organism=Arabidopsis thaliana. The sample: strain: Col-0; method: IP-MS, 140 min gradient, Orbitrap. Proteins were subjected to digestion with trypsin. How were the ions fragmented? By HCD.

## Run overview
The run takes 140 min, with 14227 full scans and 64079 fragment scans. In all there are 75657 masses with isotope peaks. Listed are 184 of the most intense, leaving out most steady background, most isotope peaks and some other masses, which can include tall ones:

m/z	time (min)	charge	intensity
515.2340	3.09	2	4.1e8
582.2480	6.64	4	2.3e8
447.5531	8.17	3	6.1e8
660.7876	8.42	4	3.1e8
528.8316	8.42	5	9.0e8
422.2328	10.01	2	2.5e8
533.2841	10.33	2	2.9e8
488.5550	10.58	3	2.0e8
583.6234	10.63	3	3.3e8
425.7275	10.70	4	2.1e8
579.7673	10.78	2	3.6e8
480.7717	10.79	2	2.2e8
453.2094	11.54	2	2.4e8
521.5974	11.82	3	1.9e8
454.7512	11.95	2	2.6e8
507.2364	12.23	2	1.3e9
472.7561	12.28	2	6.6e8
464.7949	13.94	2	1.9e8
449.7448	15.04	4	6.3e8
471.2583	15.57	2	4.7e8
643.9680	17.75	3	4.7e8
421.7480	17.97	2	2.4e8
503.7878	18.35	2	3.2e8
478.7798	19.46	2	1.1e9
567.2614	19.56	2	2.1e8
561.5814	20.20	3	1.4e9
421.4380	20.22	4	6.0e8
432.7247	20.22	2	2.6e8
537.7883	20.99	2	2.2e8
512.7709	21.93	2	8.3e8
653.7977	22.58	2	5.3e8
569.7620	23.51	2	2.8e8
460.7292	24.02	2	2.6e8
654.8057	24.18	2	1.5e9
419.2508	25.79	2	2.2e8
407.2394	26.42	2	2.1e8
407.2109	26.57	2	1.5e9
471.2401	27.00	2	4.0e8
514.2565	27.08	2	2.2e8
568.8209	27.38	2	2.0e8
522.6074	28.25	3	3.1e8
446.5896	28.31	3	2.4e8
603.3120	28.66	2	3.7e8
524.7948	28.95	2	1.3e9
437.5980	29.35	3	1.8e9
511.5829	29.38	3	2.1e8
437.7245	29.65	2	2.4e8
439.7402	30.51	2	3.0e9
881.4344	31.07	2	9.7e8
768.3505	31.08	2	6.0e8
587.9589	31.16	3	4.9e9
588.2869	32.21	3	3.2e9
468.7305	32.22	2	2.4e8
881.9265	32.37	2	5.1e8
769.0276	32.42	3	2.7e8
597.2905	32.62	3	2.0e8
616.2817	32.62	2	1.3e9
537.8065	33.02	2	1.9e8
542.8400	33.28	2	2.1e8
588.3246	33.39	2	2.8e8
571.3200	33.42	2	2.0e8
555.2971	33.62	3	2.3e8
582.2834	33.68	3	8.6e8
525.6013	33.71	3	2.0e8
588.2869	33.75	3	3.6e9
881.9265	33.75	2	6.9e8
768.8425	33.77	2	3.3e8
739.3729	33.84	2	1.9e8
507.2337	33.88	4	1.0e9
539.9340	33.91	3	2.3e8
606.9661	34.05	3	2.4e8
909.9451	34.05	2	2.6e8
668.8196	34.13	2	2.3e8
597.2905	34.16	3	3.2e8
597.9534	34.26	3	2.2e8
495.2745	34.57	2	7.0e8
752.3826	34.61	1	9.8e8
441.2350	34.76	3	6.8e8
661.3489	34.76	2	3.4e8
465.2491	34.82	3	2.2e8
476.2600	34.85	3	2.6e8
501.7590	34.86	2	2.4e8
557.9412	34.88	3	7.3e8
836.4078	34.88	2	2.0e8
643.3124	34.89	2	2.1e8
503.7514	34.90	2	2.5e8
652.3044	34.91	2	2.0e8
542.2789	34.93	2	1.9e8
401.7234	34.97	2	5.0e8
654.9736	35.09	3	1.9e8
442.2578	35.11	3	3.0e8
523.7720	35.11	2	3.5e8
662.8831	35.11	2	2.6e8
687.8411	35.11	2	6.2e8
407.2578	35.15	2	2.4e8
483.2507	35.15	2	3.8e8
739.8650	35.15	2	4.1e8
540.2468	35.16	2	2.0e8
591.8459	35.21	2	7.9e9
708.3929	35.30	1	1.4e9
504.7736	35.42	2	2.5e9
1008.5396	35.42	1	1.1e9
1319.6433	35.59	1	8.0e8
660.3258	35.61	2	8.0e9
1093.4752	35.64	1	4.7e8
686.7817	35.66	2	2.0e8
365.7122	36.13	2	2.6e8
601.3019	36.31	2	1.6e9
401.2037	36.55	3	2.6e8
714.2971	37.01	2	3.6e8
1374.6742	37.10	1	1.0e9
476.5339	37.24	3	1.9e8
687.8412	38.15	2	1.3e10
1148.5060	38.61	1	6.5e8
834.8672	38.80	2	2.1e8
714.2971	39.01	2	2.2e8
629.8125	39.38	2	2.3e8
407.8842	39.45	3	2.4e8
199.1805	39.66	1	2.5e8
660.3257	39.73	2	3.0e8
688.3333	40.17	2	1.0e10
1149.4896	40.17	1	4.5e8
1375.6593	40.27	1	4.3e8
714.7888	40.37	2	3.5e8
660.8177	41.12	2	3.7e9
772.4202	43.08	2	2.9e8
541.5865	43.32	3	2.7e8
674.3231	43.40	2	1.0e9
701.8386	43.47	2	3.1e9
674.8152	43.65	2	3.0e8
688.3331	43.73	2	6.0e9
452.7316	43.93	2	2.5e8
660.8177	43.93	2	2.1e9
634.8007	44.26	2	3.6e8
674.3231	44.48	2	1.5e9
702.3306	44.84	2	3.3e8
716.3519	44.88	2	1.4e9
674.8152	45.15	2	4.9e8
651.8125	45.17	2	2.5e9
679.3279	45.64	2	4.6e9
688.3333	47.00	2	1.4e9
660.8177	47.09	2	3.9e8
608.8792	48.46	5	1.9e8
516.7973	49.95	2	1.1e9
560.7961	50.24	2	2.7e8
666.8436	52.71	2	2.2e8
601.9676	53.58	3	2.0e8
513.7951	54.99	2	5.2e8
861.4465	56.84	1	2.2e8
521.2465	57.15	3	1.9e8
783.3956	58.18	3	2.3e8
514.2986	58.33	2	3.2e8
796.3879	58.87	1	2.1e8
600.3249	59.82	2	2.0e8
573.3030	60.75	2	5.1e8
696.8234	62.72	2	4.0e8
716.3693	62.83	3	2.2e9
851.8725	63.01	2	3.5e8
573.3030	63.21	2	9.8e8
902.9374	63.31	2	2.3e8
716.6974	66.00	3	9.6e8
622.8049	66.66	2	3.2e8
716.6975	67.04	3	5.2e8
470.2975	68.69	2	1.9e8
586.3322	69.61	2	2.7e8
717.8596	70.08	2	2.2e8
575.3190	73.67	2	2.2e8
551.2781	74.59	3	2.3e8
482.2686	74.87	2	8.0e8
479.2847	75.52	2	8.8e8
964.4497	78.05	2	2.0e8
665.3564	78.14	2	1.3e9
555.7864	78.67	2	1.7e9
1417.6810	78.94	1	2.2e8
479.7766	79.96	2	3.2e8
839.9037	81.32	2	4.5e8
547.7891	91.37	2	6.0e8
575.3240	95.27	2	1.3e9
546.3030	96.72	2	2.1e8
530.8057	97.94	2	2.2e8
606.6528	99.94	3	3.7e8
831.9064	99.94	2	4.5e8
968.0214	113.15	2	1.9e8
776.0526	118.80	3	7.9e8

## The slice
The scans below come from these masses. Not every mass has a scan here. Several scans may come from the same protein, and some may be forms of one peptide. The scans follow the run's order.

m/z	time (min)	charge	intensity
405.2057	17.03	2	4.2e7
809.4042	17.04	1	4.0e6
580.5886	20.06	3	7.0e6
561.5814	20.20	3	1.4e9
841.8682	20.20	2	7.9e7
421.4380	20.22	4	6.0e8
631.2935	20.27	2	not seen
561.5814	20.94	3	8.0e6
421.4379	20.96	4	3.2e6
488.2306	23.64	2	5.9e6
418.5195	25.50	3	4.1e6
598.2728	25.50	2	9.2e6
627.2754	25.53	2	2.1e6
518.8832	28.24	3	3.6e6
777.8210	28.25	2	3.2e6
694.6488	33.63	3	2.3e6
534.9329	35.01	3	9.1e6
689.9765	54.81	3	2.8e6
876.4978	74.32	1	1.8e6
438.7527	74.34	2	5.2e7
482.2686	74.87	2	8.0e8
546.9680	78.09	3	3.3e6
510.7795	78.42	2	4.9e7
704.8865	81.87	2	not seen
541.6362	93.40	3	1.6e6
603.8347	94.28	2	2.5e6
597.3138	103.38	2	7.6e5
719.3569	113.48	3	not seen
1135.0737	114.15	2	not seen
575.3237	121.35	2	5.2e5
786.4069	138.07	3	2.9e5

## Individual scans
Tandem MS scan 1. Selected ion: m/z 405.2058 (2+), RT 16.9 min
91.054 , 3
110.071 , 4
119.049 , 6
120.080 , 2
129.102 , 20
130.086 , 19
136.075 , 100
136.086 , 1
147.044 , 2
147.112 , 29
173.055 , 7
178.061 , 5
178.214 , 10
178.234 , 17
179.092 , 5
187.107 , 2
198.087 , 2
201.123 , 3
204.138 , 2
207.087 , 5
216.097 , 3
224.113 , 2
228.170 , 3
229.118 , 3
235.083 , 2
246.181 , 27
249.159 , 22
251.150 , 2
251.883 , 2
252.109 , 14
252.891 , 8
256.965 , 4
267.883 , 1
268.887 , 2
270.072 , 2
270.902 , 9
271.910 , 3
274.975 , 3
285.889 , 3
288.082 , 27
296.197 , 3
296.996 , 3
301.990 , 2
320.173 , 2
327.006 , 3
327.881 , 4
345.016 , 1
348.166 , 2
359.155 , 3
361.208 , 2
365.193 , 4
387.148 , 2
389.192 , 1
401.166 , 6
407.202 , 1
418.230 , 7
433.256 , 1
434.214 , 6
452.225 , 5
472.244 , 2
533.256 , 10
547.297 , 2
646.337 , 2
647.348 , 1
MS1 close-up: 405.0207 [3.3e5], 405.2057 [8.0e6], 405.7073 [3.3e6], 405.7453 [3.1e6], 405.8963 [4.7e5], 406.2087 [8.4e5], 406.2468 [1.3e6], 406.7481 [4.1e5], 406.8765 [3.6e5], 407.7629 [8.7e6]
Assigned peaks: 147.112 -> y1+; 246.181 -> y2+; 361.208 -> y3+; 418.230 -> y4+; 533.256 -> y5+; 646.337 -> y6+; 129.102 -> y1-H2O+; 130.086 -> y1-NH3+; 228.170 -> y2-H2O+; 249.159 -> a2+; 173.055 -> int(DG); 201.123 -> int(ID-CO); 229.118 -> int(ID); 288.082 -> int(DGD); 387.148 -> int(DGDV); 401.166 -> int(IDGD); 136.075 -> Y immonium
Putative peptide: YIDGDVK
Confidence: almost certain

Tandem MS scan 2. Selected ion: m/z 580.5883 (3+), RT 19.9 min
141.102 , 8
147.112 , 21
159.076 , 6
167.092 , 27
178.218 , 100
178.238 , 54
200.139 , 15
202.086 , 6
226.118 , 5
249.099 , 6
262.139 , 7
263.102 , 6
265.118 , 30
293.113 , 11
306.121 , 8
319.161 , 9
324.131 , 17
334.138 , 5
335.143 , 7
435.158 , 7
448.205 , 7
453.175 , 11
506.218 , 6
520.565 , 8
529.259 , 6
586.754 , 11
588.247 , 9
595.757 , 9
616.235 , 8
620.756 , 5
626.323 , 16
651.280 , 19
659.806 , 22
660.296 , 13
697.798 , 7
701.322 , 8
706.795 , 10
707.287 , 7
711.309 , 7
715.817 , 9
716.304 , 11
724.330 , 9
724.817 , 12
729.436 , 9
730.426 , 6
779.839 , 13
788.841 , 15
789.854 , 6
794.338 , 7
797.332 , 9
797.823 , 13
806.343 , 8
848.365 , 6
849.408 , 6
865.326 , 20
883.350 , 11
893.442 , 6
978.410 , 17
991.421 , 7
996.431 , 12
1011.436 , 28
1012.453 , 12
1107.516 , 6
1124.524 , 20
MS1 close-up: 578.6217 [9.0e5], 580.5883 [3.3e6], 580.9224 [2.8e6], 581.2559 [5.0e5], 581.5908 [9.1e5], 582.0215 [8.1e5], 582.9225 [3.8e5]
Assigned peaks: 147.112 -> y1+; 262.139 -> y2+; 319.161 -> y3+; 448.205 -> y4+; 848.365 -> y7+; 1011.436 -> y8+; 506.218 -> y8++; 1124.524 -> y9+; 659.806 -> y10++; 724.330 -> y11++; 788.841 -> y12++; 293.113 -> b2+; 616.235 -> b4+; 711.309 -> b10++; 797.332 -> b12++; 701.322 -> y6-H2O+; 651.280 -> y10-NH3++; 715.817 -> y11-NH3++; 779.839 -> y12-H2O++; 265.118 -> a2+; 435.158 -> int(EEH[+57.0215]-H2O); 453.175 -> int(EEH[+57.0215])
Putative peptide: YEEH[+57.0215]LYERDEGDK
Confidence: highly likely

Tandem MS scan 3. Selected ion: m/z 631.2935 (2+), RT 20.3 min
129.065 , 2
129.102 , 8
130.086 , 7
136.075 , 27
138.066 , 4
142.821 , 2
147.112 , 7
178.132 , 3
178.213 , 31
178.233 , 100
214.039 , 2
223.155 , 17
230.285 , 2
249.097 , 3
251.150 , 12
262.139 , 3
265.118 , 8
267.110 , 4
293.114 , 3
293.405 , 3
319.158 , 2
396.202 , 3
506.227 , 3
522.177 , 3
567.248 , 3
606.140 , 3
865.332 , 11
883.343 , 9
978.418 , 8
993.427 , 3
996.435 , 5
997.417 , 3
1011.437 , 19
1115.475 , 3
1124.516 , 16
Compared with scan 2, this peptide measures about 478.17 Da lighter. Shared peaks include that scan's y1+, y2+, y3+, y8+, y8++ and y9+.
Assigned peaks: 147.112 -> y1+; 262.139 -> y2+; 319.158 -> y3+; 1011.437 -> y8+; 506.227 -> y8++; 1124.516 -> y9+; 251.150 -> b2+; 1115.475 -> b9+; 129.102 -> y1-H2O+; 130.086 -> y1-NH3+; 993.427 -> y8-H2O+; 396.202 -> b3-H2O+; 223.155 -> a2+; 136.075 -> Y immonium
Putative peptide: HLYERDEGDK
Confidence: almost certain

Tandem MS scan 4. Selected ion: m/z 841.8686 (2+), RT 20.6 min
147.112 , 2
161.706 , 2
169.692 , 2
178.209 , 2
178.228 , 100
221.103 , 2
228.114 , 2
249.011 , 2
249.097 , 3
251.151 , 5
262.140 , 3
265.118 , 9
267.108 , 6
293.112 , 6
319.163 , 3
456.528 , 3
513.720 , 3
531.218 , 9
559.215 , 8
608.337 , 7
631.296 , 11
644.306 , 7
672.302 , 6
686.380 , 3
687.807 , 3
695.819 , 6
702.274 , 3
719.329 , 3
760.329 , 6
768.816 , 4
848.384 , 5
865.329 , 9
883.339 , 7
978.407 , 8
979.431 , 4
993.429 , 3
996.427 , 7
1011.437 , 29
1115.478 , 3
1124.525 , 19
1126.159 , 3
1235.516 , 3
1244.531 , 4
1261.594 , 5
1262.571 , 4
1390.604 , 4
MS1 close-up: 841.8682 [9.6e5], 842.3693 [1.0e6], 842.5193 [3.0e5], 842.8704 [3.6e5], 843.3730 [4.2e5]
Compared with scan 2, the neutral mass is about 57.02 Da lighter. Shared peaks include scan 2's b2+, y1+, y2+, y3+, y7+, y8+ and y9+. Moved by the same mass, divided by the ion's charge: scan 2's b4+ to 559.215, b12++ to 768.816, y10++ to 631.296, y11++ to 695.819, y12++ to 760.329.
Assigned peaks: 147.112 -> y1+; 262.140 -> y2+; 319.163 -> y3+; 719.329 -> y6+; 848.384 -> y7+; 1011.437 -> y8+; 1124.525 -> y9+; 1261.594 -> y10+; 631.296 -> y10++; 1390.604 -> y11+; 695.819 -> y11++; 760.329 -> y12++; 293.112 -> b2+; 559.215 -> b4+; 672.302 -> b5+; 1235.516 -> b9+; 768.816 -> b12++; 993.429 -> y8-H2O+; 1244.531 -> y10-NH3+; 265.118 -> a2+; 531.218 -> a4+; 644.306 -> a5+; 249.097 -> int(EH-H2O); 251.151 -> int(HL); 267.108 -> int(EH)
Putative peptide: YEEHLYERDEGDK
Confidence: almost certain

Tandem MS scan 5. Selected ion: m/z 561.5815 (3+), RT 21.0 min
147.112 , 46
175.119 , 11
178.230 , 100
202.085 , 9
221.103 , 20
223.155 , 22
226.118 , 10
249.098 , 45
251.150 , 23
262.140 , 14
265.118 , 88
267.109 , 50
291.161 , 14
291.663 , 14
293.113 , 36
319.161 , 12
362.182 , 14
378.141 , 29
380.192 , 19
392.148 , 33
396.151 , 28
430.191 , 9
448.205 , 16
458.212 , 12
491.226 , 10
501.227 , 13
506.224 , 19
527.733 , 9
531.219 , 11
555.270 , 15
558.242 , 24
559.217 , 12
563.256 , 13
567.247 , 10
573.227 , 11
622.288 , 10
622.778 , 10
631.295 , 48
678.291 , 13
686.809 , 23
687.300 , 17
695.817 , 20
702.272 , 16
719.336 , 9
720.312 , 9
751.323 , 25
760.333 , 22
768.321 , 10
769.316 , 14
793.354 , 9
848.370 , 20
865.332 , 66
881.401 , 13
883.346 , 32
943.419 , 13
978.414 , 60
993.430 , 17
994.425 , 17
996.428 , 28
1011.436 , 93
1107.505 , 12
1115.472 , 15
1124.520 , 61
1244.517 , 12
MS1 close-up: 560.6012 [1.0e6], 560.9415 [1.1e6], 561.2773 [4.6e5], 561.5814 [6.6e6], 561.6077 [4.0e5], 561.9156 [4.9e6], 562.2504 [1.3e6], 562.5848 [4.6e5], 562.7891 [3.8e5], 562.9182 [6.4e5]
The same neutral mass as scan 4, in a different charge state and at about the same time. Shared peaks include that scan's y3+, y6+, y7+, y8+, y9+, y10++, y11++ and y12++.
Assigned peaks: 147.112 -> y1+; 262.140 -> y2+; 319.161 -> y3+; 448.205 -> y4+; 719.336 -> y6+; 848.370 -> y7+; 1011.436 -> y8+; 506.224 -> y8++; 1124.520 -> y9+; 631.295 -> y10++; 695.817 -> y11++; 760.333 -> y12++; 293.113 -> b2+; 559.217 -> b4+; 430.191 -> y4-H2O+; 993.430 -> y8-H2O+; 994.425 -> y8-NH3+; 1107.505 -> y9-NH3+; 622.288 -> y10-H2O++; 622.778 -> y10-NH3++; 686.809 -> y11-H2O++; 687.300 -> y11-NH3++; 751.323 -> y12-H2O++; 265.118 -> a2+; 531.219 -> a4+; 223.155 -> int(HL-CO); 249.098 -> int(EH-H2O); 251.150 -> int(HL); 267.109 -> int(EH); 362.182 -> int(EHL-H2O); 378.141 -> int(EEH-H2O); 380.192 -> int(EHL); 396.151 -> int(EEH)
Putative peptide: YEEHLYERDEGDK
Confidence: almost certain

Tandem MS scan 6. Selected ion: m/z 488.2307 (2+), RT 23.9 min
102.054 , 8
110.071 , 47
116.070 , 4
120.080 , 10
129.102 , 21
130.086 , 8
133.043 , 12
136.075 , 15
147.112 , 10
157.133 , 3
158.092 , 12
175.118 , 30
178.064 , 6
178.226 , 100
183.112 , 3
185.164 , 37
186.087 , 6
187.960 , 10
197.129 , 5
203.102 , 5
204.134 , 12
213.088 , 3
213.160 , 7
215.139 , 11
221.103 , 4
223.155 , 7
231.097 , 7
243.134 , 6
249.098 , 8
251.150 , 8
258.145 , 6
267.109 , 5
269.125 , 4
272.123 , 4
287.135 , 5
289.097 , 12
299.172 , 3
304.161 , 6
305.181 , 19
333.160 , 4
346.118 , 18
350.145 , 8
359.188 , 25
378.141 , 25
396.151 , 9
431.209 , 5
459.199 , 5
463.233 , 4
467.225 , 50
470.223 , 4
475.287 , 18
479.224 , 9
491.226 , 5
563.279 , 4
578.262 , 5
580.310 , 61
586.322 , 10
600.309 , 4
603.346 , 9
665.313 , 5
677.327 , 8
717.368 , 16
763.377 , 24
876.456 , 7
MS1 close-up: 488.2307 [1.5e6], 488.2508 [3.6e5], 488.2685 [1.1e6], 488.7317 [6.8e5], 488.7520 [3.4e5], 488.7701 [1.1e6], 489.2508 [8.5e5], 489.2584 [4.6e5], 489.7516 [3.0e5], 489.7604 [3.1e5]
Assigned peaks: 175.118 -> y1+; 304.161 -> y2+; 467.225 -> y3+; 580.310 -> y4+; 717.368 -> y5+; 359.188 -> y5++; 396.151 -> b3+; 158.092 -> y1-NH3+; 287.135 -> y2-NH3+; 563.279 -> y4-NH3+; 378.141 -> b3-H2O+; 491.226 -> b4-H2O+; 102.054 -> a1+; 231.097 -> a2+; 479.224 -> parent-H2O++; 223.155 -> int(HL-CO); 249.098 -> int(EH-H2O); 251.150 -> int(HL); 267.109 -> int(EH); 110.071 -> H immonium; 136.075 -> Y immonium
Putative peptide: EEHLYER
Confidence: almost certain

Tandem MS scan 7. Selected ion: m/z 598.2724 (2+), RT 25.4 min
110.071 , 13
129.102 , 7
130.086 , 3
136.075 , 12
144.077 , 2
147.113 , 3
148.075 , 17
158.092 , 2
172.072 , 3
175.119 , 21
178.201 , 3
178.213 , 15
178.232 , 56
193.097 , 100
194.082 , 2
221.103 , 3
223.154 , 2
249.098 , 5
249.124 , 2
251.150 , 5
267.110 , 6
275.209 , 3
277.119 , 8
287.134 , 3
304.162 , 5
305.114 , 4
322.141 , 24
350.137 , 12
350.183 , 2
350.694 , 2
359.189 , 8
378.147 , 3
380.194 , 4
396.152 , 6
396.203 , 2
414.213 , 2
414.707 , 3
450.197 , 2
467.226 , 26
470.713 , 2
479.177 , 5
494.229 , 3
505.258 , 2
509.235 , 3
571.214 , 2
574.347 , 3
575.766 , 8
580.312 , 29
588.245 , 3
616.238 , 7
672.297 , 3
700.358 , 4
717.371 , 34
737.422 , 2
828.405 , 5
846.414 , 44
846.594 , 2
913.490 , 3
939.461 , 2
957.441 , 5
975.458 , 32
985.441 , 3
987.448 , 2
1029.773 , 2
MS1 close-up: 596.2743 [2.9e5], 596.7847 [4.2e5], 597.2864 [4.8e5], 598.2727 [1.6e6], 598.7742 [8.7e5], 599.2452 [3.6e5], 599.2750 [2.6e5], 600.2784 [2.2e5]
Relative to scan 6, the neutral mass is about 220.08 Da heavier. Recurring here: scan 6's y1+, y2+, y3+, y4+, y5+ and y5++. Shifted by that mass: that scan's b3+ to 616.238 (b4+ here).
Assigned peaks: 175.119 -> y1+; 304.162 -> y2+; 467.226 -> y3+; 580.312 -> y4+; 717.371 -> y5+; 359.189 -> y5++; 846.414 -> y6+; 975.458 -> y7+; 350.137 -> b2+; 479.177 -> b3+; 616.238 -> b4+; 158.092 -> y1-NH3+; 287.134 -> y2-NH3+; 450.197 -> y3-NH3+; 350.183 -> y5-H2O++; 828.405 -> y6-H2O+; 414.707 -> y6-H2O++; 957.441 -> y7-H2O+; 193.097 -> a1+; 322.141 -> a2+; 588.245 -> a4+; 223.154 -> int(HL-CO); 249.098 -> int(EH-H2O); 251.150 -> int(HL); 267.110 -> int(EH); 380.194 -> int(EHL); 396.152 -> int(EEH); 414.213 -> int(HLY); 509.235 -> int(EEHL); 110.071 -> H immonium; 136.075 -> Y immonium
Putative peptide: [+57.0215]-YEEHLYER
Confidence: highly likely

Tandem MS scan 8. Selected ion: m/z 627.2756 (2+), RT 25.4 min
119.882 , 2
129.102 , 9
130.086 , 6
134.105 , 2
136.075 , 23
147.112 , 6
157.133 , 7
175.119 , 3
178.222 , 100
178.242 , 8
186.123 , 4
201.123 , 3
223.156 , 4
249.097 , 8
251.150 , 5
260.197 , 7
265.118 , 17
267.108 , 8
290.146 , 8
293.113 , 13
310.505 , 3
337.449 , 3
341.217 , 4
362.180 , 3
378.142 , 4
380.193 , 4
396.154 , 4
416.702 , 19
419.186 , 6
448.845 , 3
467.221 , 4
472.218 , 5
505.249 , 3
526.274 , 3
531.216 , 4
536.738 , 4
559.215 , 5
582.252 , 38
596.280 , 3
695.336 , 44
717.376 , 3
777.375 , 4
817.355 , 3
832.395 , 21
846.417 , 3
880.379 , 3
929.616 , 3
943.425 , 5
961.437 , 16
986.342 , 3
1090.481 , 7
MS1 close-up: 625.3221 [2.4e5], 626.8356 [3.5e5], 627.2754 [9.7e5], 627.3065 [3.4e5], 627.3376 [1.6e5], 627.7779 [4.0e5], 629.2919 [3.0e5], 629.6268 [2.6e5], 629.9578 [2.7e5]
Against scan 4, the neutral mass is about 429.19 Da lighter. Recurring here: that scan's b2+ and b4+. Moved by the same mass, divided by the ion's charge: scan 4's y6+ to 290.146 (y2+ here), y8+ to 582.252 (y4+ here), y9+ to 695.336 (y5+ here), y10+ to 832.395 (y6+ here), y10++ to 416.702 (y6++ here).
Assigned peaks: 290.146 -> y2+; 419.186 -> y3+; 582.252 -> y4+; 695.336 -> y5+; 832.395 -> y6+; 416.702 -> y6++; 961.437 -> y7+; 1090.481 -> y8+; 293.113 -> b2+; 559.215 -> b4+; 943.425 -> y7-H2O+; 472.218 -> y7-H2O++; 536.738 -> y8-H2O++; 817.355 -> b6-H2O+; 265.118 -> a2+; 531.216 -> a4+; 223.156 -> int(HL-CO); 249.097 -> int(EH-H2O); 251.150 -> int(HL); 267.108 -> int(EH); 362.180 -> int(EHL-H2O); 378.142 -> int(EEH-H2O); 380.193 -> int(EHL); 396.154 -> int(EEH); 136.075 -> Y immonium
Putative peptide: YEEHLYERD
Confidence: almost certain

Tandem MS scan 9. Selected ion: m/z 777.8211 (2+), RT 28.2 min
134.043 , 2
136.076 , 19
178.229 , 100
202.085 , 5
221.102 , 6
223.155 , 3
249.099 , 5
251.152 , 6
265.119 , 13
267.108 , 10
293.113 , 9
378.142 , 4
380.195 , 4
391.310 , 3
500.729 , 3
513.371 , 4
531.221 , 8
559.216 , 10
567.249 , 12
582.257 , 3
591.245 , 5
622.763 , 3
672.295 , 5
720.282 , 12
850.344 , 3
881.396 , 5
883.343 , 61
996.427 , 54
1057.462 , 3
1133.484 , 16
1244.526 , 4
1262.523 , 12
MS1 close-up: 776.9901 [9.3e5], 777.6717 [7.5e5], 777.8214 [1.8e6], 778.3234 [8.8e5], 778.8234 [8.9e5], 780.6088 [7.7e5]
Against scan 4, this peptide measures about 128.10 Da lighter. Recurring here: scan 4's b2+, b4+ and b5+. Moved by the same mass: scan 4's y2+ to 134.043 (y1+ here), y6+ to 591.245 (y5+ here), y7+ to 720.282 (y6+ here), y8+ to 883.343 (y7+ here), y9+ to 996.427 (y8+ here).
Assigned peaks: 134.043 -> y1+; 591.245 -> y5+; 720.282 -> y6+; 883.343 -> y7+; 996.427 -> y8+; 1133.484 -> y9+; 567.249 -> y9++; 1262.523 -> y10+; 293.113 -> b2+; 559.216 -> b4+; 672.295 -> b5+; 1244.526 -> y10-H2O+; 622.763 -> y10-H2O++; 265.119 -> a2+; 531.221 -> a4+; 223.155 -> int(HL-CO); 249.099 -> int(EH-H2O); 251.152 -> int(HL); 267.108 -> int(EH); 380.195 -> int(EHL); 136.076 -> Y immonium
Putative peptide: YEEHLYERDEGD
Confidence: almost certain

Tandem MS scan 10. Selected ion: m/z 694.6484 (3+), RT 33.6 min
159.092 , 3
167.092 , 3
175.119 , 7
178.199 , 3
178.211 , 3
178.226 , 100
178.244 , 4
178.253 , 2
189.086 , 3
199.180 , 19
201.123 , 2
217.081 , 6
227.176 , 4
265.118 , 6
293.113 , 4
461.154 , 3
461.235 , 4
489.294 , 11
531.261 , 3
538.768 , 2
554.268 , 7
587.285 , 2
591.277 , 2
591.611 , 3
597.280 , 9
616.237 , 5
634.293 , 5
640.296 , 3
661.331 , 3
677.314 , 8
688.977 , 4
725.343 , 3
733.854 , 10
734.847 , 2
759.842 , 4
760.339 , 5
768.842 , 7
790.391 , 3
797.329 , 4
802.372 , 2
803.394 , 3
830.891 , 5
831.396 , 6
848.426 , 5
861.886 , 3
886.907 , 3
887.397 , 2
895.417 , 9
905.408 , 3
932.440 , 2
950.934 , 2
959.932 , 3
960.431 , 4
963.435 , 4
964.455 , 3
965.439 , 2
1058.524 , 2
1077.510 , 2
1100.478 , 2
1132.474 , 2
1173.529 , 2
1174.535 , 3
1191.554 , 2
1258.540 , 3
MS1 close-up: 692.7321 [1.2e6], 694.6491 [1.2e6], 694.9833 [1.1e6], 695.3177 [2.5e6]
Compared with scan 2, this peptide measures about 342.18 Da heavier. Recurring here: that scan's b2+, b4+ and b12++. Shifted by that mass, divided by the ion's charge: that scan's y1+ to 489.294 (y3+ here), y4+ to 790.391 (y6+ here), y8++ to 677.314 (y10++ here), y10++ to 830.891 (y12++ here), y11++ to 895.417 (y13++ here).
Assigned peaks: 175.119 -> y1+; 489.294 -> y3+; 790.391 -> y6+; 905.408 -> y7+; 531.261 -> y8++; 677.314 -> y10++; 733.854 -> y11++; 830.891 -> y12++; 554.268 -> y12+++; 895.417 -> y13++; 597.280 -> y13+++; 959.932 -> y14++; 640.296 -> y14+++; 293.113 -> b2+; 616.237 -> b4+; 797.329 -> b12++; 587.285 -> y4-NH3+; 887.397 -> y7-H2O+; 1173.529 -> y9-NH3+; 725.343 -> y11-NH3++; 886.907 -> y13-NH3++; 950.934 -> y14-H2O++; 265.118 -> a2+; 688.977 -> parent-NH3+++; 159.092 -> W immonium; 831.396 -> y12++ isotope; 960.431 -> y14++ isotope; 1174.535 -> y9-NH3+ isotope
Putative peptide: YEEH[+57.0215]LYERDEGDKWR
Confidence: more likely than not

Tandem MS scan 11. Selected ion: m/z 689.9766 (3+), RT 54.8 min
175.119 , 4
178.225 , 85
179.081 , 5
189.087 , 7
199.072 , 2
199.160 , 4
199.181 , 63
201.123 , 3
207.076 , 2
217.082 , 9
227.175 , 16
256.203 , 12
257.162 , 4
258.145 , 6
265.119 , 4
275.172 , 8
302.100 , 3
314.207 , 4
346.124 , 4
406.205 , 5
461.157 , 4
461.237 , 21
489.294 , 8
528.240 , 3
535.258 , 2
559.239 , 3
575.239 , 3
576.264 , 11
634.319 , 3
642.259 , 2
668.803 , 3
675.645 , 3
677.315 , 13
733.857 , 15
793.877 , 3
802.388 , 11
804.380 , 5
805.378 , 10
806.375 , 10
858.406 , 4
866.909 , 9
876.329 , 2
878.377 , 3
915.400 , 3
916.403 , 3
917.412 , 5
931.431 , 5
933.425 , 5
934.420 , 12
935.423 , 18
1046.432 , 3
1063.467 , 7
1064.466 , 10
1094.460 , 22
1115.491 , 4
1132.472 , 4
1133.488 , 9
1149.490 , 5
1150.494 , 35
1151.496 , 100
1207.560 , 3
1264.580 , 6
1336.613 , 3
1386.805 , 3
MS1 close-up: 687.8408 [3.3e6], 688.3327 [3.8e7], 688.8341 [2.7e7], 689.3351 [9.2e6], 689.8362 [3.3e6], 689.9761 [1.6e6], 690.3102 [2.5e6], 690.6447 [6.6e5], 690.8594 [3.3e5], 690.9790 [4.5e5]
Assigned peaks: 175.119 -> y1+; 489.294 -> y3+; 677.315 -> y10++; 733.857 -> y11++; 802.388 -> y12++; 535.258 -> y12+++; 866.909 -> y13++; 931.431 -> y14++; 207.076 -> b1+; 878.377 -> b6+; 668.803 -> y10-NH3++; 793.877 -> y12-NH3++; 179.081 -> a1+
Putative peptide: [+43.0058]-YEEHLYERDEGDKWR
Confidence: about even

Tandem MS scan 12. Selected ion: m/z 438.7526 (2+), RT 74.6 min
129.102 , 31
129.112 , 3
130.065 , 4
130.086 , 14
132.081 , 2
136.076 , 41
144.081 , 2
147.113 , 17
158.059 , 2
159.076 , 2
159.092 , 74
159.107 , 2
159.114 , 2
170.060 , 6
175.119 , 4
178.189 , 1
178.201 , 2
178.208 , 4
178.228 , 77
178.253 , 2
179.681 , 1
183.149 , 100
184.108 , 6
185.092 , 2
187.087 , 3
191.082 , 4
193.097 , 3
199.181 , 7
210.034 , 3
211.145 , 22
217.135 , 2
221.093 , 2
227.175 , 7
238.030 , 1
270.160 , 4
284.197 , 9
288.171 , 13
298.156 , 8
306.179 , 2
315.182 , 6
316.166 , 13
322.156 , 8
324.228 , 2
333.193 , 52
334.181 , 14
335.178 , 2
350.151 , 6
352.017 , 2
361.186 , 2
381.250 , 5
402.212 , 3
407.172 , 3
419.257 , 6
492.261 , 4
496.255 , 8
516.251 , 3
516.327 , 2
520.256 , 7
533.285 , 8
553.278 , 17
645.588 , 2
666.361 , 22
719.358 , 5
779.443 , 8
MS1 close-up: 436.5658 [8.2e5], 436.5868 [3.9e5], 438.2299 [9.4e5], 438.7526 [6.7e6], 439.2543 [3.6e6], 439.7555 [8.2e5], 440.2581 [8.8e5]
Assigned peaks: 147.113 -> y1+; 333.193 -> y2+; 496.255 -> y3+; 553.278 -> y4+; 666.361 -> y5+; 779.443 -> y6+; 211.145 -> b2+; 324.228 -> b3+; 381.250 -> b4+; 129.102 -> y1-H2O+; 130.086 -> y1-NH3+; 315.182 -> y2-H2O+; 316.166 -> y2-NH3+; 183.149 -> a2+; 193.097 -> int(GY-CO); 199.181 -> int(IL-CO); 221.093 -> int(GY); 227.175 -> int(IL); 284.197 -> int(ILG); 322.156 -> int(YW-CO); 350.151 -> int(YW); 407.172 -> int(GYW); 520.256 -> int(LGYW); 136.076 -> Y immonium; 159.092 -> W immonium
Putative peptide: PILGYWK
Confidence: almost certain

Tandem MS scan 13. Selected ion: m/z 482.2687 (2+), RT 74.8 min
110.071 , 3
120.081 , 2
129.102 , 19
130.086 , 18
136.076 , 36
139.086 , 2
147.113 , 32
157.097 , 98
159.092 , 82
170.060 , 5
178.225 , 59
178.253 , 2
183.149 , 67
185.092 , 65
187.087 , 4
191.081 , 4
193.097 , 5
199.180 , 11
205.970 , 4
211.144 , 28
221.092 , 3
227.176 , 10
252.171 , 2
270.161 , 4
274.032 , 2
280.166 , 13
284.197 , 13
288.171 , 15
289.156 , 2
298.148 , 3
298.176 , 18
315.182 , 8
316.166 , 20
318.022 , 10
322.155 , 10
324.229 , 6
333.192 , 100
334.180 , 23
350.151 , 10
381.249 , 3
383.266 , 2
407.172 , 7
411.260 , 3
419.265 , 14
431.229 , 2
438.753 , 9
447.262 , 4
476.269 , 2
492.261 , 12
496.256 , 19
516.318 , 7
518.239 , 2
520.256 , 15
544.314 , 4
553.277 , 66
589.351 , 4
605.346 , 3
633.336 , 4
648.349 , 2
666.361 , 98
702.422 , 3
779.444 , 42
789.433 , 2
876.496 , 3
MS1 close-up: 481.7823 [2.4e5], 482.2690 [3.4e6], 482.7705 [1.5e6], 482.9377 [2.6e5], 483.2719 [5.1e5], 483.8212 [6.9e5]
Relative to scan 12, the neutral mass is about 87.03 Da heavier. Shared peaks include scan 12's y1+, y2+, y3+, y4+, y5+ and y6+. Moved by the same mass: scan 12's b2+ to 298.176 (b3+ here), b3+ to 411.260 (b4+ here).
Assigned peaks: 147.113 -> y1+; 333.192 -> y2+; 496.256 -> y3+; 553.277 -> y4+; 666.361 -> y5+; 779.444 -> y6+; 876.496 -> y7+; 438.753 -> y7++; 185.092 -> b2+; 298.176 -> b3+; 411.260 -> b4+; 129.102 -> y1-H2O+; 130.086 -> y1-NH3+; 315.182 -> y2-H2O+; 316.166 -> y2-NH3+; 280.166 -> b3-H2O+; 157.097 -> a2+; 383.266 -> a4+; 183.149 -> int(PI-CO); 193.097 -> int(GY-CO); 199.180 -> int(IL-CO); 211.144 -> int(PI); 221.092 -> int(GY); 227.176 -> int(IL); 284.197 -> int(ILG); 322.155 -> int(YW-CO); 324.229 -> int(PIL); 350.151 -> int(YW); 381.249 -> int(PILG); 407.172 -> int(GYW); 447.262 -> int(ILGY); 520.256 -> int(LGYW); 544.314 -> int(PILGY); 136.076 -> Y immonium; 159.092 -> W immonium
Putative peptide: SPILGYWK
Confidence: almost certain

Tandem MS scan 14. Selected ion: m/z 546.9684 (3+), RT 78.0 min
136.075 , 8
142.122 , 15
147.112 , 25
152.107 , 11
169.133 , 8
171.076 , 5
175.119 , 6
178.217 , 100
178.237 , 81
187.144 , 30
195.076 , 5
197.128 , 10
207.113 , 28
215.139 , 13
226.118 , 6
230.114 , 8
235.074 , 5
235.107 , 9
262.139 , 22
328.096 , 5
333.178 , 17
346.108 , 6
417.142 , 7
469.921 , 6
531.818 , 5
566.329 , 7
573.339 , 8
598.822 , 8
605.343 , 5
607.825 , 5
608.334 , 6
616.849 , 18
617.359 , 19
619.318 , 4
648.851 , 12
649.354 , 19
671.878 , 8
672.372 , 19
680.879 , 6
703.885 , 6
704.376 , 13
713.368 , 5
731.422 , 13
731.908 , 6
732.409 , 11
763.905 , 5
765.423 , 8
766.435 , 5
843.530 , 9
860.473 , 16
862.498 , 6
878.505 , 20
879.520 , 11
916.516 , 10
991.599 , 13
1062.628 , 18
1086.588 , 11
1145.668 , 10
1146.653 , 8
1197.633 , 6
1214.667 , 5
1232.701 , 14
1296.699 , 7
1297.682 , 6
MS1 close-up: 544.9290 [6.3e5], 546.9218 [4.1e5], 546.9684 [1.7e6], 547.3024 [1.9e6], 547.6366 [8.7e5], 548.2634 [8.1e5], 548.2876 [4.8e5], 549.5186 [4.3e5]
Assigned peaks: 147.112 -> y1+; 262.139 -> y2+; 333.178 -> y3+; 765.423 -> y6+; 878.505 -> y7+; 991.599 -> y8+; 1062.628 -> y9+; 531.818 -> y9++; 605.343 -> y10++; 1296.699 -> y11+; 648.851 -> y11++; 215.139 -> b2+; 1145.668 -> y10-CH4SO+; 573.339 -> y10-CH4SO++; 1232.701 -> y11-CH4SO+; 616.849 -> y11-CH4SO++; 197.128 -> b2-H2O+; 187.144 -> a2+; 136.075 -> Y immonium; 649.354 -> y11++ isotope
Putative peptide: LTQSM[+15.9949]AIIRYIADK
Confidence: almost certain

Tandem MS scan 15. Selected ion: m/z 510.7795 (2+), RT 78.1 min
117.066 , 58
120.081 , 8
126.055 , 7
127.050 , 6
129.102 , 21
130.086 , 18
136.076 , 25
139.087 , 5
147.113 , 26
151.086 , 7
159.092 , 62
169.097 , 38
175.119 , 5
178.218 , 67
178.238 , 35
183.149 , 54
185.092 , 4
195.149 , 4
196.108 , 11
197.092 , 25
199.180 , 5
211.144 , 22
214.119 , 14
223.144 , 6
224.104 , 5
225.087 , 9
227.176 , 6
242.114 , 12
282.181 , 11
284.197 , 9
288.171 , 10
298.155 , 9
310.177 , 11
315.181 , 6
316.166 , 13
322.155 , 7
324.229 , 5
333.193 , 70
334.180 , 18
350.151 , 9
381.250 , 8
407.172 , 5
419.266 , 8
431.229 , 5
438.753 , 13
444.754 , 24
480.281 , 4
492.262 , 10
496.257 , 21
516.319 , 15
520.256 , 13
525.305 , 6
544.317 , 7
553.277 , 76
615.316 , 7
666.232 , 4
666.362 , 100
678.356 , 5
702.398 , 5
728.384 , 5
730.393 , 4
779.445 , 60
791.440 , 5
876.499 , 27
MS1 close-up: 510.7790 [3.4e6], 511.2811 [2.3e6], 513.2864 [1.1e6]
Compared with scan 13, the neutral mass is about 57.02 Da heavier. The peaks in common include that scan's y1+, y2+, y3+, y4+, y5+, y6+, y7+ and y7++. Moved by the same mass: that scan's b2+ to 242.114.
Assigned peaks: 147.113 -> y1+; 333.193 -> y2+; 496.257 -> y3+; 553.277 -> y4+; 666.362 -> y5+; 779.445 -> y6+; 876.499 -> y7+; 438.753 -> y7++; 242.114 -> b2+; 525.305 -> b5+; 129.102 -> y1-H2O+; 130.086 -> y1-NH3+; 315.181 -> y2-H2O+; 316.166 -> y2-NH3+; 224.104 -> b2-H2O+; 117.066 -> a1+; 214.119 -> a2+; 183.149 -> int(PI-CO); 199.180 -> int(IL-CO); 211.144 -> int(PI); 227.176 -> int(IL); 284.197 -> int(ILG); 322.155 -> int(YW-CO); 324.229 -> int(PIL); 350.151 -> int(YW); 381.250 -> int(PILG); 407.172 -> int(GYW); 520.256 -> int(LGYW); 544.317 -> int(PILGY); 730.393 -> int(PILGYW); 136.076 -> Y immonium; 159.092 -> W immonium
Putative peptide: [+57.0215]-SPILGYWK
Confidence: highly likely

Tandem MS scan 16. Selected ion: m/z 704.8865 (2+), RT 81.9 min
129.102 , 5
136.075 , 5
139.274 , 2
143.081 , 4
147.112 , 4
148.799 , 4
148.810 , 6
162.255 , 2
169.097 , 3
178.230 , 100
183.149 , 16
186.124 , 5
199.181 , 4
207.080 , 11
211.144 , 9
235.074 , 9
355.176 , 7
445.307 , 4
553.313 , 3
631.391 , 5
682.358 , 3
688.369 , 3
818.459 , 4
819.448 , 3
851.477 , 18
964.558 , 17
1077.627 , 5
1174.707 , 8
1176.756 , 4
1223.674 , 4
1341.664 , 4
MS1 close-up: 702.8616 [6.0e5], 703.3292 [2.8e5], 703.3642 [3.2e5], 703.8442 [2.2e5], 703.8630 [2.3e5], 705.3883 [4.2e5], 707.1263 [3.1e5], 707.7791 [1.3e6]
Assigned peaks: 147.112 -> y1+; 445.307 -> y3+; 631.391 -> y4+; 851.477 -> y6+; 964.558 -> y7+; 1174.707 -> y9+; 235.074 -> b2+; 129.102 -> y1-H2O+; 207.080 -> a2+; 136.075 -> Y immonium
Putative peptide: M[+15.9949]SPILGYWK[+57.0215]IK
Confidence: more likely than not

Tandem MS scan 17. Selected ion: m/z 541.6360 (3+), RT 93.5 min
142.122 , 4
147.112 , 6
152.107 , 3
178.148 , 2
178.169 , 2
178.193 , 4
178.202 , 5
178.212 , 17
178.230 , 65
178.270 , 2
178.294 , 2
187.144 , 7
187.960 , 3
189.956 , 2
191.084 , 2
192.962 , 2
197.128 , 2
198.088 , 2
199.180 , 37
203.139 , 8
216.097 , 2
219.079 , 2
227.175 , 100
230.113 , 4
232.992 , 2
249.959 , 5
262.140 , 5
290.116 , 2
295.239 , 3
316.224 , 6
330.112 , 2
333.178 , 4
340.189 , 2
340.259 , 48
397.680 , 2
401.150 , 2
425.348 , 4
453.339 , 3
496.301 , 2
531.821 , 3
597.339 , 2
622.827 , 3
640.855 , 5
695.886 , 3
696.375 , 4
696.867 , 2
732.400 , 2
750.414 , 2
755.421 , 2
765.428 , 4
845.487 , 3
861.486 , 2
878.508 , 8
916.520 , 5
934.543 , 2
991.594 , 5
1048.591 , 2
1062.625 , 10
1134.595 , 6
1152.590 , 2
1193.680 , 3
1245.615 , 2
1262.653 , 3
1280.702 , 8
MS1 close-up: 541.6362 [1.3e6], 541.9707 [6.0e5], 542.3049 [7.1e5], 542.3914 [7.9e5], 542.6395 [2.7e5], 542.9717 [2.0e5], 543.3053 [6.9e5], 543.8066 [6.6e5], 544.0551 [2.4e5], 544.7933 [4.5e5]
Relative to scan 14, this peptide measures about 16.00 Da lighter. Recurring here: scan 14's y1+, y2+, y3+, y6+, y7+, y8+, y9+ and y9++. Moved by the same mass, divided by the ion's charge: that scan's y10++ to 597.339, y11+ to 1280.702, y11++ to 640.855.
Assigned peaks: 147.112 -> y1+; 262.140 -> y2+; 333.178 -> y3+; 765.428 -> y6+; 878.508 -> y7+; 991.594 -> y8+; 496.301 -> y8++; 1062.625 -> y9+; 531.821 -> y9++; 1193.680 -> y10+; 597.339 -> y10++; 1280.702 -> y11+; 640.855 -> y11++; 861.486 -> y7-NH3+; 695.886 -> y12-H2O++; 696.375 -> y12-NH3++; 197.128 -> b2-H2O+; 187.144 -> a2+
Putative peptide: LTQSMAIIRYIADK
Confidence: almost certain

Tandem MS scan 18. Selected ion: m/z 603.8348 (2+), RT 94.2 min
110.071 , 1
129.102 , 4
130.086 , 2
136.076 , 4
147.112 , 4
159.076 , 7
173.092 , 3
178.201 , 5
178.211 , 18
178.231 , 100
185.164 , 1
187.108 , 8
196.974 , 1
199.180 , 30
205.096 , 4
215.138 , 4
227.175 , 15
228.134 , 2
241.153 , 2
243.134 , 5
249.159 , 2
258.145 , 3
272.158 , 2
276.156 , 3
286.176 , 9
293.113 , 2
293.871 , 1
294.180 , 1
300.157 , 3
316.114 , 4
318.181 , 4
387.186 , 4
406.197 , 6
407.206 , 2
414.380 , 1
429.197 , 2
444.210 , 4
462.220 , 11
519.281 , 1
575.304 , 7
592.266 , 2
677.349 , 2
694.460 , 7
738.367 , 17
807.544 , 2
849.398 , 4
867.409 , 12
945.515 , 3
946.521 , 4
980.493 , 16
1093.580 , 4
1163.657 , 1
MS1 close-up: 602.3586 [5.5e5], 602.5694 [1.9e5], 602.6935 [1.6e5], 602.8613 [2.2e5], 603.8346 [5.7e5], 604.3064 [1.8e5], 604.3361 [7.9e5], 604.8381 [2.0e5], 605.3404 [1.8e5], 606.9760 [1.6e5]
Assigned peaks: 147.112 -> y1+; 276.156 -> y2+; 462.220 -> y3+; 575.304 -> y4+; 738.367 -> y5+; 867.409 -> y6+; 980.493 -> y7+; 1093.580 -> y8+; 227.175 -> b2+; 129.102 -> y1-H2O+; 130.086 -> y1-NH3+; 258.145 -> y2-H2O+; 444.210 -> y3-H2O+; 849.398 -> y6-H2O+; 199.180 -> a2+; 406.197 -> int(LEY); 429.197 -> int(LE[+57.0215]E); 519.281 -> int(LLEY); 592.266 -> int(EYLE[+57.0215]); 136.076 -> Y immonium
Putative peptide: LLLEYLE[+57.0215]EK
Confidence: more likely than not

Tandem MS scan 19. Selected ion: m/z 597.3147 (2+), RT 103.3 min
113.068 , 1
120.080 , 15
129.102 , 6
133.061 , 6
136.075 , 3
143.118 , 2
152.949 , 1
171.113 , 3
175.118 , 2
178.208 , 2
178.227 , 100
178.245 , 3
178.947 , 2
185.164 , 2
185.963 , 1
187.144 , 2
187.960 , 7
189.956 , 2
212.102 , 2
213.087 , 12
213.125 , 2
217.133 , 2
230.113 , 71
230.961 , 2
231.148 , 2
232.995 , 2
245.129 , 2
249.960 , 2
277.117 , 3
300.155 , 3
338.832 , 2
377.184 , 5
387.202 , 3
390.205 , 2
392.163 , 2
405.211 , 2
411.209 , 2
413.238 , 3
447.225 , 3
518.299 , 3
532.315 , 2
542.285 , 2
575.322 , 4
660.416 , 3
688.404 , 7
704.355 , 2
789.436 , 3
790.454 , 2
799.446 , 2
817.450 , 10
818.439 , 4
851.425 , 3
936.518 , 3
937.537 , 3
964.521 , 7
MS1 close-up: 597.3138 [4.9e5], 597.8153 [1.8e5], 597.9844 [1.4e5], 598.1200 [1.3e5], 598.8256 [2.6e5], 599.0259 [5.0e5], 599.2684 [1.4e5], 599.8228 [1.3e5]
Assigned peaks: 133.061 -> y1+; 230.113 -> y2+; 377.184 -> y3+; 405.211 -> b3+; 518.299 -> b4+; 575.322 -> b5+; 688.404 -> b6+; 817.450 -> b7+; 964.521 -> b8+; 212.102 -> y2-H2O+; 213.087 -> y2-NH3+; 387.202 -> b3-H2O+; 799.446 -> b7-H2O+; 936.518 -> a8+; 143.118 -> int(LG-CO); 171.113 -> int(LG); 217.133 -> int(FP-CO); 245.129 -> int(FP); 277.117 -> int(FE); 300.155 -> int(ELG); 390.205 -> int(FEL); 413.238 -> int(ELGL); 447.225 -> int(FELG); 120.080 -> F immonium
Putative peptide: KFELGLEFPN
Confidence: almost certain

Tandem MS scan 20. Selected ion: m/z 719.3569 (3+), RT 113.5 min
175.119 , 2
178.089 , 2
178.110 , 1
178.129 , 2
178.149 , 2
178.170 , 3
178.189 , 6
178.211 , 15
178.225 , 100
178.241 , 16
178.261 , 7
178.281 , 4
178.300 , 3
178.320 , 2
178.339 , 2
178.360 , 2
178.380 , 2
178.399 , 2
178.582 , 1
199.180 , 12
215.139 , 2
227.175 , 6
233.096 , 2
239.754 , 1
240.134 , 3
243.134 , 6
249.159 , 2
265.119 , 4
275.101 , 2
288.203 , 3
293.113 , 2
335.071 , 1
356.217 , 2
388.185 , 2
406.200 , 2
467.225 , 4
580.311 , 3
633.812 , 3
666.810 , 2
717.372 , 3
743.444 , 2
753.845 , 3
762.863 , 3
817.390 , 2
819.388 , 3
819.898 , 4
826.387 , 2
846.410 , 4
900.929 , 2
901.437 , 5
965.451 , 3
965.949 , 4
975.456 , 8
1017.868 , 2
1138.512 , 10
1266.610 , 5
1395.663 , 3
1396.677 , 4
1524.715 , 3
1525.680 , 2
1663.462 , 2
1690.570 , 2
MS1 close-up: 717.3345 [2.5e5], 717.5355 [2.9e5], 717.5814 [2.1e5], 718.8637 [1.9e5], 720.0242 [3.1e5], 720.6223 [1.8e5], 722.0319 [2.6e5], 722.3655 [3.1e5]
Relative to scan 7, this peptide measures about 960.52 Da heavier. The peaks in common include that scan's y1+, y3+, y4+, y5+, y6+ and y7+.
Assigned peaks: 175.119 -> y1+; 467.225 -> y3+; 580.311 -> y4+; 717.372 -> y5+; 846.410 -> y6+; 975.456 -> y7+; 1138.512 -> y8+; 1266.610 -> y9+; 633.812 -> y9++; 1395.663 -> y10+; 1524.715 -> y11+; 762.863 -> y11++; 819.388 -> y12++; 900.929 -> y13++; 965.451 -> y14++; 227.175 -> b2+; 356.217 -> b3+; 753.845 -> y11-H2O++; 199.180 -> a2+; 388.185 -> int(LEY-H2O); 406.200 -> int(LEY); 965.949 -> y14++ isotope; 1396.677 -> y10+ isotope
Putative peptide: LLEYLEEKYEEHLYER
Confidence: almost certain

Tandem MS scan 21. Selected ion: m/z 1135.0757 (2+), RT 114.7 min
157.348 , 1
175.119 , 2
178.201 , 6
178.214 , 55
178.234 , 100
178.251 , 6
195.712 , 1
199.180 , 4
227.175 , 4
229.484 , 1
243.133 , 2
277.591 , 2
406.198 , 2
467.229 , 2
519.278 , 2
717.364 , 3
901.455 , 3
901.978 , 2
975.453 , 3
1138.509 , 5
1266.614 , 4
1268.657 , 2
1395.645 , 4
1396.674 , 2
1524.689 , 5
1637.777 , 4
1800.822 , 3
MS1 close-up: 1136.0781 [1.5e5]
Against scan 20, this peptide measures about 113.09 Da heavier. Recurring here: scan 20's y1+, y3+, y5+, y7+, y8+, y9+, y10+ and y11+.
Assigned peaks: 175.119 -> y1+; 467.229 -> y3+; 717.364 -> y5+; 975.453 -> y7+; 1138.509 -> y8+; 1266.614 -> y9+; 1395.645 -> y10+; 1524.689 -> y11+; 1637.777 -> y12+; 1800.822 -> y13+; 227.175 -> b2+; 901.978 -> b14++; 199.180 -> a2+
Putative peptide: LLLEYLEEKYEEHLYER
Confidence: almost certain

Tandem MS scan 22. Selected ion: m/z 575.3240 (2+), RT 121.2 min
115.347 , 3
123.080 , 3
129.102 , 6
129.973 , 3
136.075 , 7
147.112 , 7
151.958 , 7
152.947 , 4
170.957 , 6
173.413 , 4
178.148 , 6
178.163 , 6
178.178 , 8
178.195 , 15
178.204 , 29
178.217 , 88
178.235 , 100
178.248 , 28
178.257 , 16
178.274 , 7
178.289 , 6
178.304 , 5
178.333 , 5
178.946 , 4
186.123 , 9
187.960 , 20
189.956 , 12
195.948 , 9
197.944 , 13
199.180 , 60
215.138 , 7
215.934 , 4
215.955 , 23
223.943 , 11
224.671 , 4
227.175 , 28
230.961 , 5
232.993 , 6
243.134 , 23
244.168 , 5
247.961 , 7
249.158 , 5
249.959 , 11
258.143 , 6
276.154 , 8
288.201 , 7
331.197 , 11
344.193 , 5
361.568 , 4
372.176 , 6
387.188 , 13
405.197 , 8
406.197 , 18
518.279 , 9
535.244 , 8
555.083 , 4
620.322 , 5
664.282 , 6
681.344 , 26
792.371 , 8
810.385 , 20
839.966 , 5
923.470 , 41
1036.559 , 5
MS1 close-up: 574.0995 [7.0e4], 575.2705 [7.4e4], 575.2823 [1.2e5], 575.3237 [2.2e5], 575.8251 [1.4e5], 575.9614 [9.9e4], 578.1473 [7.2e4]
Against scan 21, the neutral mass is about 1119.50 Da lighter. Shared peaks include scan 21's b2+. Shifted by that mass: scan 21's y9+ to 147.112 (y1+ here), y12+ to 518.279 (y4+ here).
Assigned peaks: 147.112 -> y1+; 276.154 -> y2+; 405.197 -> y3+; 518.279 -> y4+; 681.344 -> y5+; 810.385 -> y6+; 923.470 -> y7+; 1036.559 -> y8+; 227.175 -> b2+; 129.102 -> y1-H2O+; 258.143 -> y2-H2O+; 387.188 -> y3-H2O+; 792.371 -> y6-H2O+; 199.180 -> a2+; 372.176 -> int(LEE); 406.197 -> int(LEY); 136.075 -> Y immonium
Putative peptide: LLLEYLEEK
Confidence: almost certain

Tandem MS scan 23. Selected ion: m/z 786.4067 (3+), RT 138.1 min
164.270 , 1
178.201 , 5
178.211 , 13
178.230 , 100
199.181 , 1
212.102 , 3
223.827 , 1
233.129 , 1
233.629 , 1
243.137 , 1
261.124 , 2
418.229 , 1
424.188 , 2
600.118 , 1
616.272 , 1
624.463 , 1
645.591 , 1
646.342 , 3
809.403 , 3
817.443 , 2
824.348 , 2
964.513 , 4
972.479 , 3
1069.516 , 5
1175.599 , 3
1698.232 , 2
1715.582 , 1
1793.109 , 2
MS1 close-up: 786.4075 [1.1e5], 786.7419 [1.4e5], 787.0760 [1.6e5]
Assigned peaks: 418.229 -> y4+; 646.342 -> y6+; 809.403 -> y7+; 972.479 -> y8+; 1069.516 -> y9+; 817.443 -> b7+; 964.513 -> b8+; 1175.599 -> b10+
Putative peptide: KFELGLEFPNLPYYIDGDVK
Confidence: highly likely

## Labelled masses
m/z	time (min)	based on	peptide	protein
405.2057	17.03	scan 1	YIDGDVK	Glutathione S-transferase class-mu 26 kDa isozyme (P08515)
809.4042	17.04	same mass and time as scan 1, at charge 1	YIDGDVK	Glutathione S-transferase class-mu 26 kDa isozyme (P08515)
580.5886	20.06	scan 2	YEEH[+57.0215]LYERDEGDK	Glutathione S-transferase class-mu 26 kDa isozyme (P08515)
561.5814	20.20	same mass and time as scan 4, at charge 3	YEEHLYERDEGDK	Glutathione S-transferase class-mu 26 kDa isozyme (P08515)
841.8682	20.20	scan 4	YEEHLYERDEGDK	Glutathione S-transferase class-mu 26 kDa isozyme (P08515)
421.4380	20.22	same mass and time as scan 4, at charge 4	YEEHLYERDEGDK	Glutathione S-transferase class-mu 26 kDa isozyme (P08515)
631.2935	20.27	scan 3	HLYERDEGDK	Glutathione S-transferase class-mu 26 kDa isozyme (P08515)
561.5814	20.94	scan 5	YEEHLYERDEGDK	Glutathione S-transferase class-mu 26 kDa isozyme (P08515)
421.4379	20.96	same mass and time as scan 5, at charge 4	YEEHLYERDEGDK	Glutathione S-transferase class-mu 26 kDa isozyme (P08515)
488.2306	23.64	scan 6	EEHLYER	Glutathione S-transferase class-mu 26 kDa isozyme (P08515)
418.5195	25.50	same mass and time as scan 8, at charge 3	YEEHLYERD	Glutathione S-transferase class-mu 26 kDa isozyme (P08515)
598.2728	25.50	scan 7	[+57.0215]-YEEHLYER	Glutathione S-transferase class-mu 26 kDa isozyme (P08515)
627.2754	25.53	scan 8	YEEHLYERD	Glutathione S-transferase class-mu 26 kDa isozyme (P08515)
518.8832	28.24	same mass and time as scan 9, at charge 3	YEEHLYERDEGD	Glutathione S-transferase class-mu 26 kDa isozyme (P08515)
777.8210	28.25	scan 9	YEEHLYERDEGD	Glutathione S-transferase class-mu 26 kDa isozyme (P08515)
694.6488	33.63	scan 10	YEEH[+57.0215]LYERDEGDKWR (uncertain)	Glutathione S-transferase class-mu 26 kDa isozyme (P08515), if the peptide is right
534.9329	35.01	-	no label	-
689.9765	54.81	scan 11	[+43.0058]-YEEHLYERDEGDKWR (only a guess)	Glutathione S-transferase class-mu 26 kDa isozyme (P08515), if the peptide is right
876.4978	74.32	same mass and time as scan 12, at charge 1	PILGYWK	Glutathione S-transferase class-mu 26 kDa isozyme (P08515)
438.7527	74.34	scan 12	PILGYWK	Glutathione S-transferase class-mu 26 kDa isozyme (P08515)
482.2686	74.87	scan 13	SPILGYWK	Glutathione S-transferase class-mu 26 kDa isozyme (P08515)
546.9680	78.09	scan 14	LTQSM[+15.9949]AIIRYIADK	Glutathione S-transferase class-mu 26 kDa isozyme (P08515)
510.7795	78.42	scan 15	[+57.0215]-SPILGYWK	Glutathione S-transferase class-mu 26 kDa isozyme (P08515)
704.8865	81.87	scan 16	M[+15.9949]SPILGYWK[+57.0215]IK (uncertain)	Glutathione S-transferase class-mu 26 kDa isozyme (P08515), if the peptide is right
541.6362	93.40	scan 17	LTQSMAIIRYIADK	Glutathione S-transferase class-mu 26 kDa isozyme (P08515)
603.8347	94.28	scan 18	LLLEYLE[+57.0215]EK (uncertain)	Glutathione S-transferase class-mu 26 kDa isozyme (P08515), if the peptide is right
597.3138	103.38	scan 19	KFELGLEFPN	Glutathione S-transferase class-mu 26 kDa isozyme (P08515)
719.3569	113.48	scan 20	LLEYLEEKYEEHLYER	Glutathione S-transferase class-mu 26 kDa isozyme (P08515)
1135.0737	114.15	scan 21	LLLEYLEEKYEEHLYER	Glutathione S-transferase class-mu 26 kDa isozyme (P08515)
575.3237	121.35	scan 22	LLLEYLEEK	Glutathione S-transferase class-mu 26 kDa isozyme (P08515)
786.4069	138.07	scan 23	KFELGLEFPNLPYYIDGDVK	Glutathione S-transferase class-mu 26 kDa isozyme (P08515)

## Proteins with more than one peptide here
- Scans 1, 2, 3, 4, 5, 6, 7, 8, 9, 12, 13, 14, 15, 17, 19, 20, 21, 22 and 23: 15 peptides of Glutathione S-transferase class-mu 26 kDa isozyme (P08515, Schistosoma japonicum). These scans cover residues 2-9, 19-40 and 45-78 of its 218 residues. Scans 10, 11, 16 and 18 may belong here too.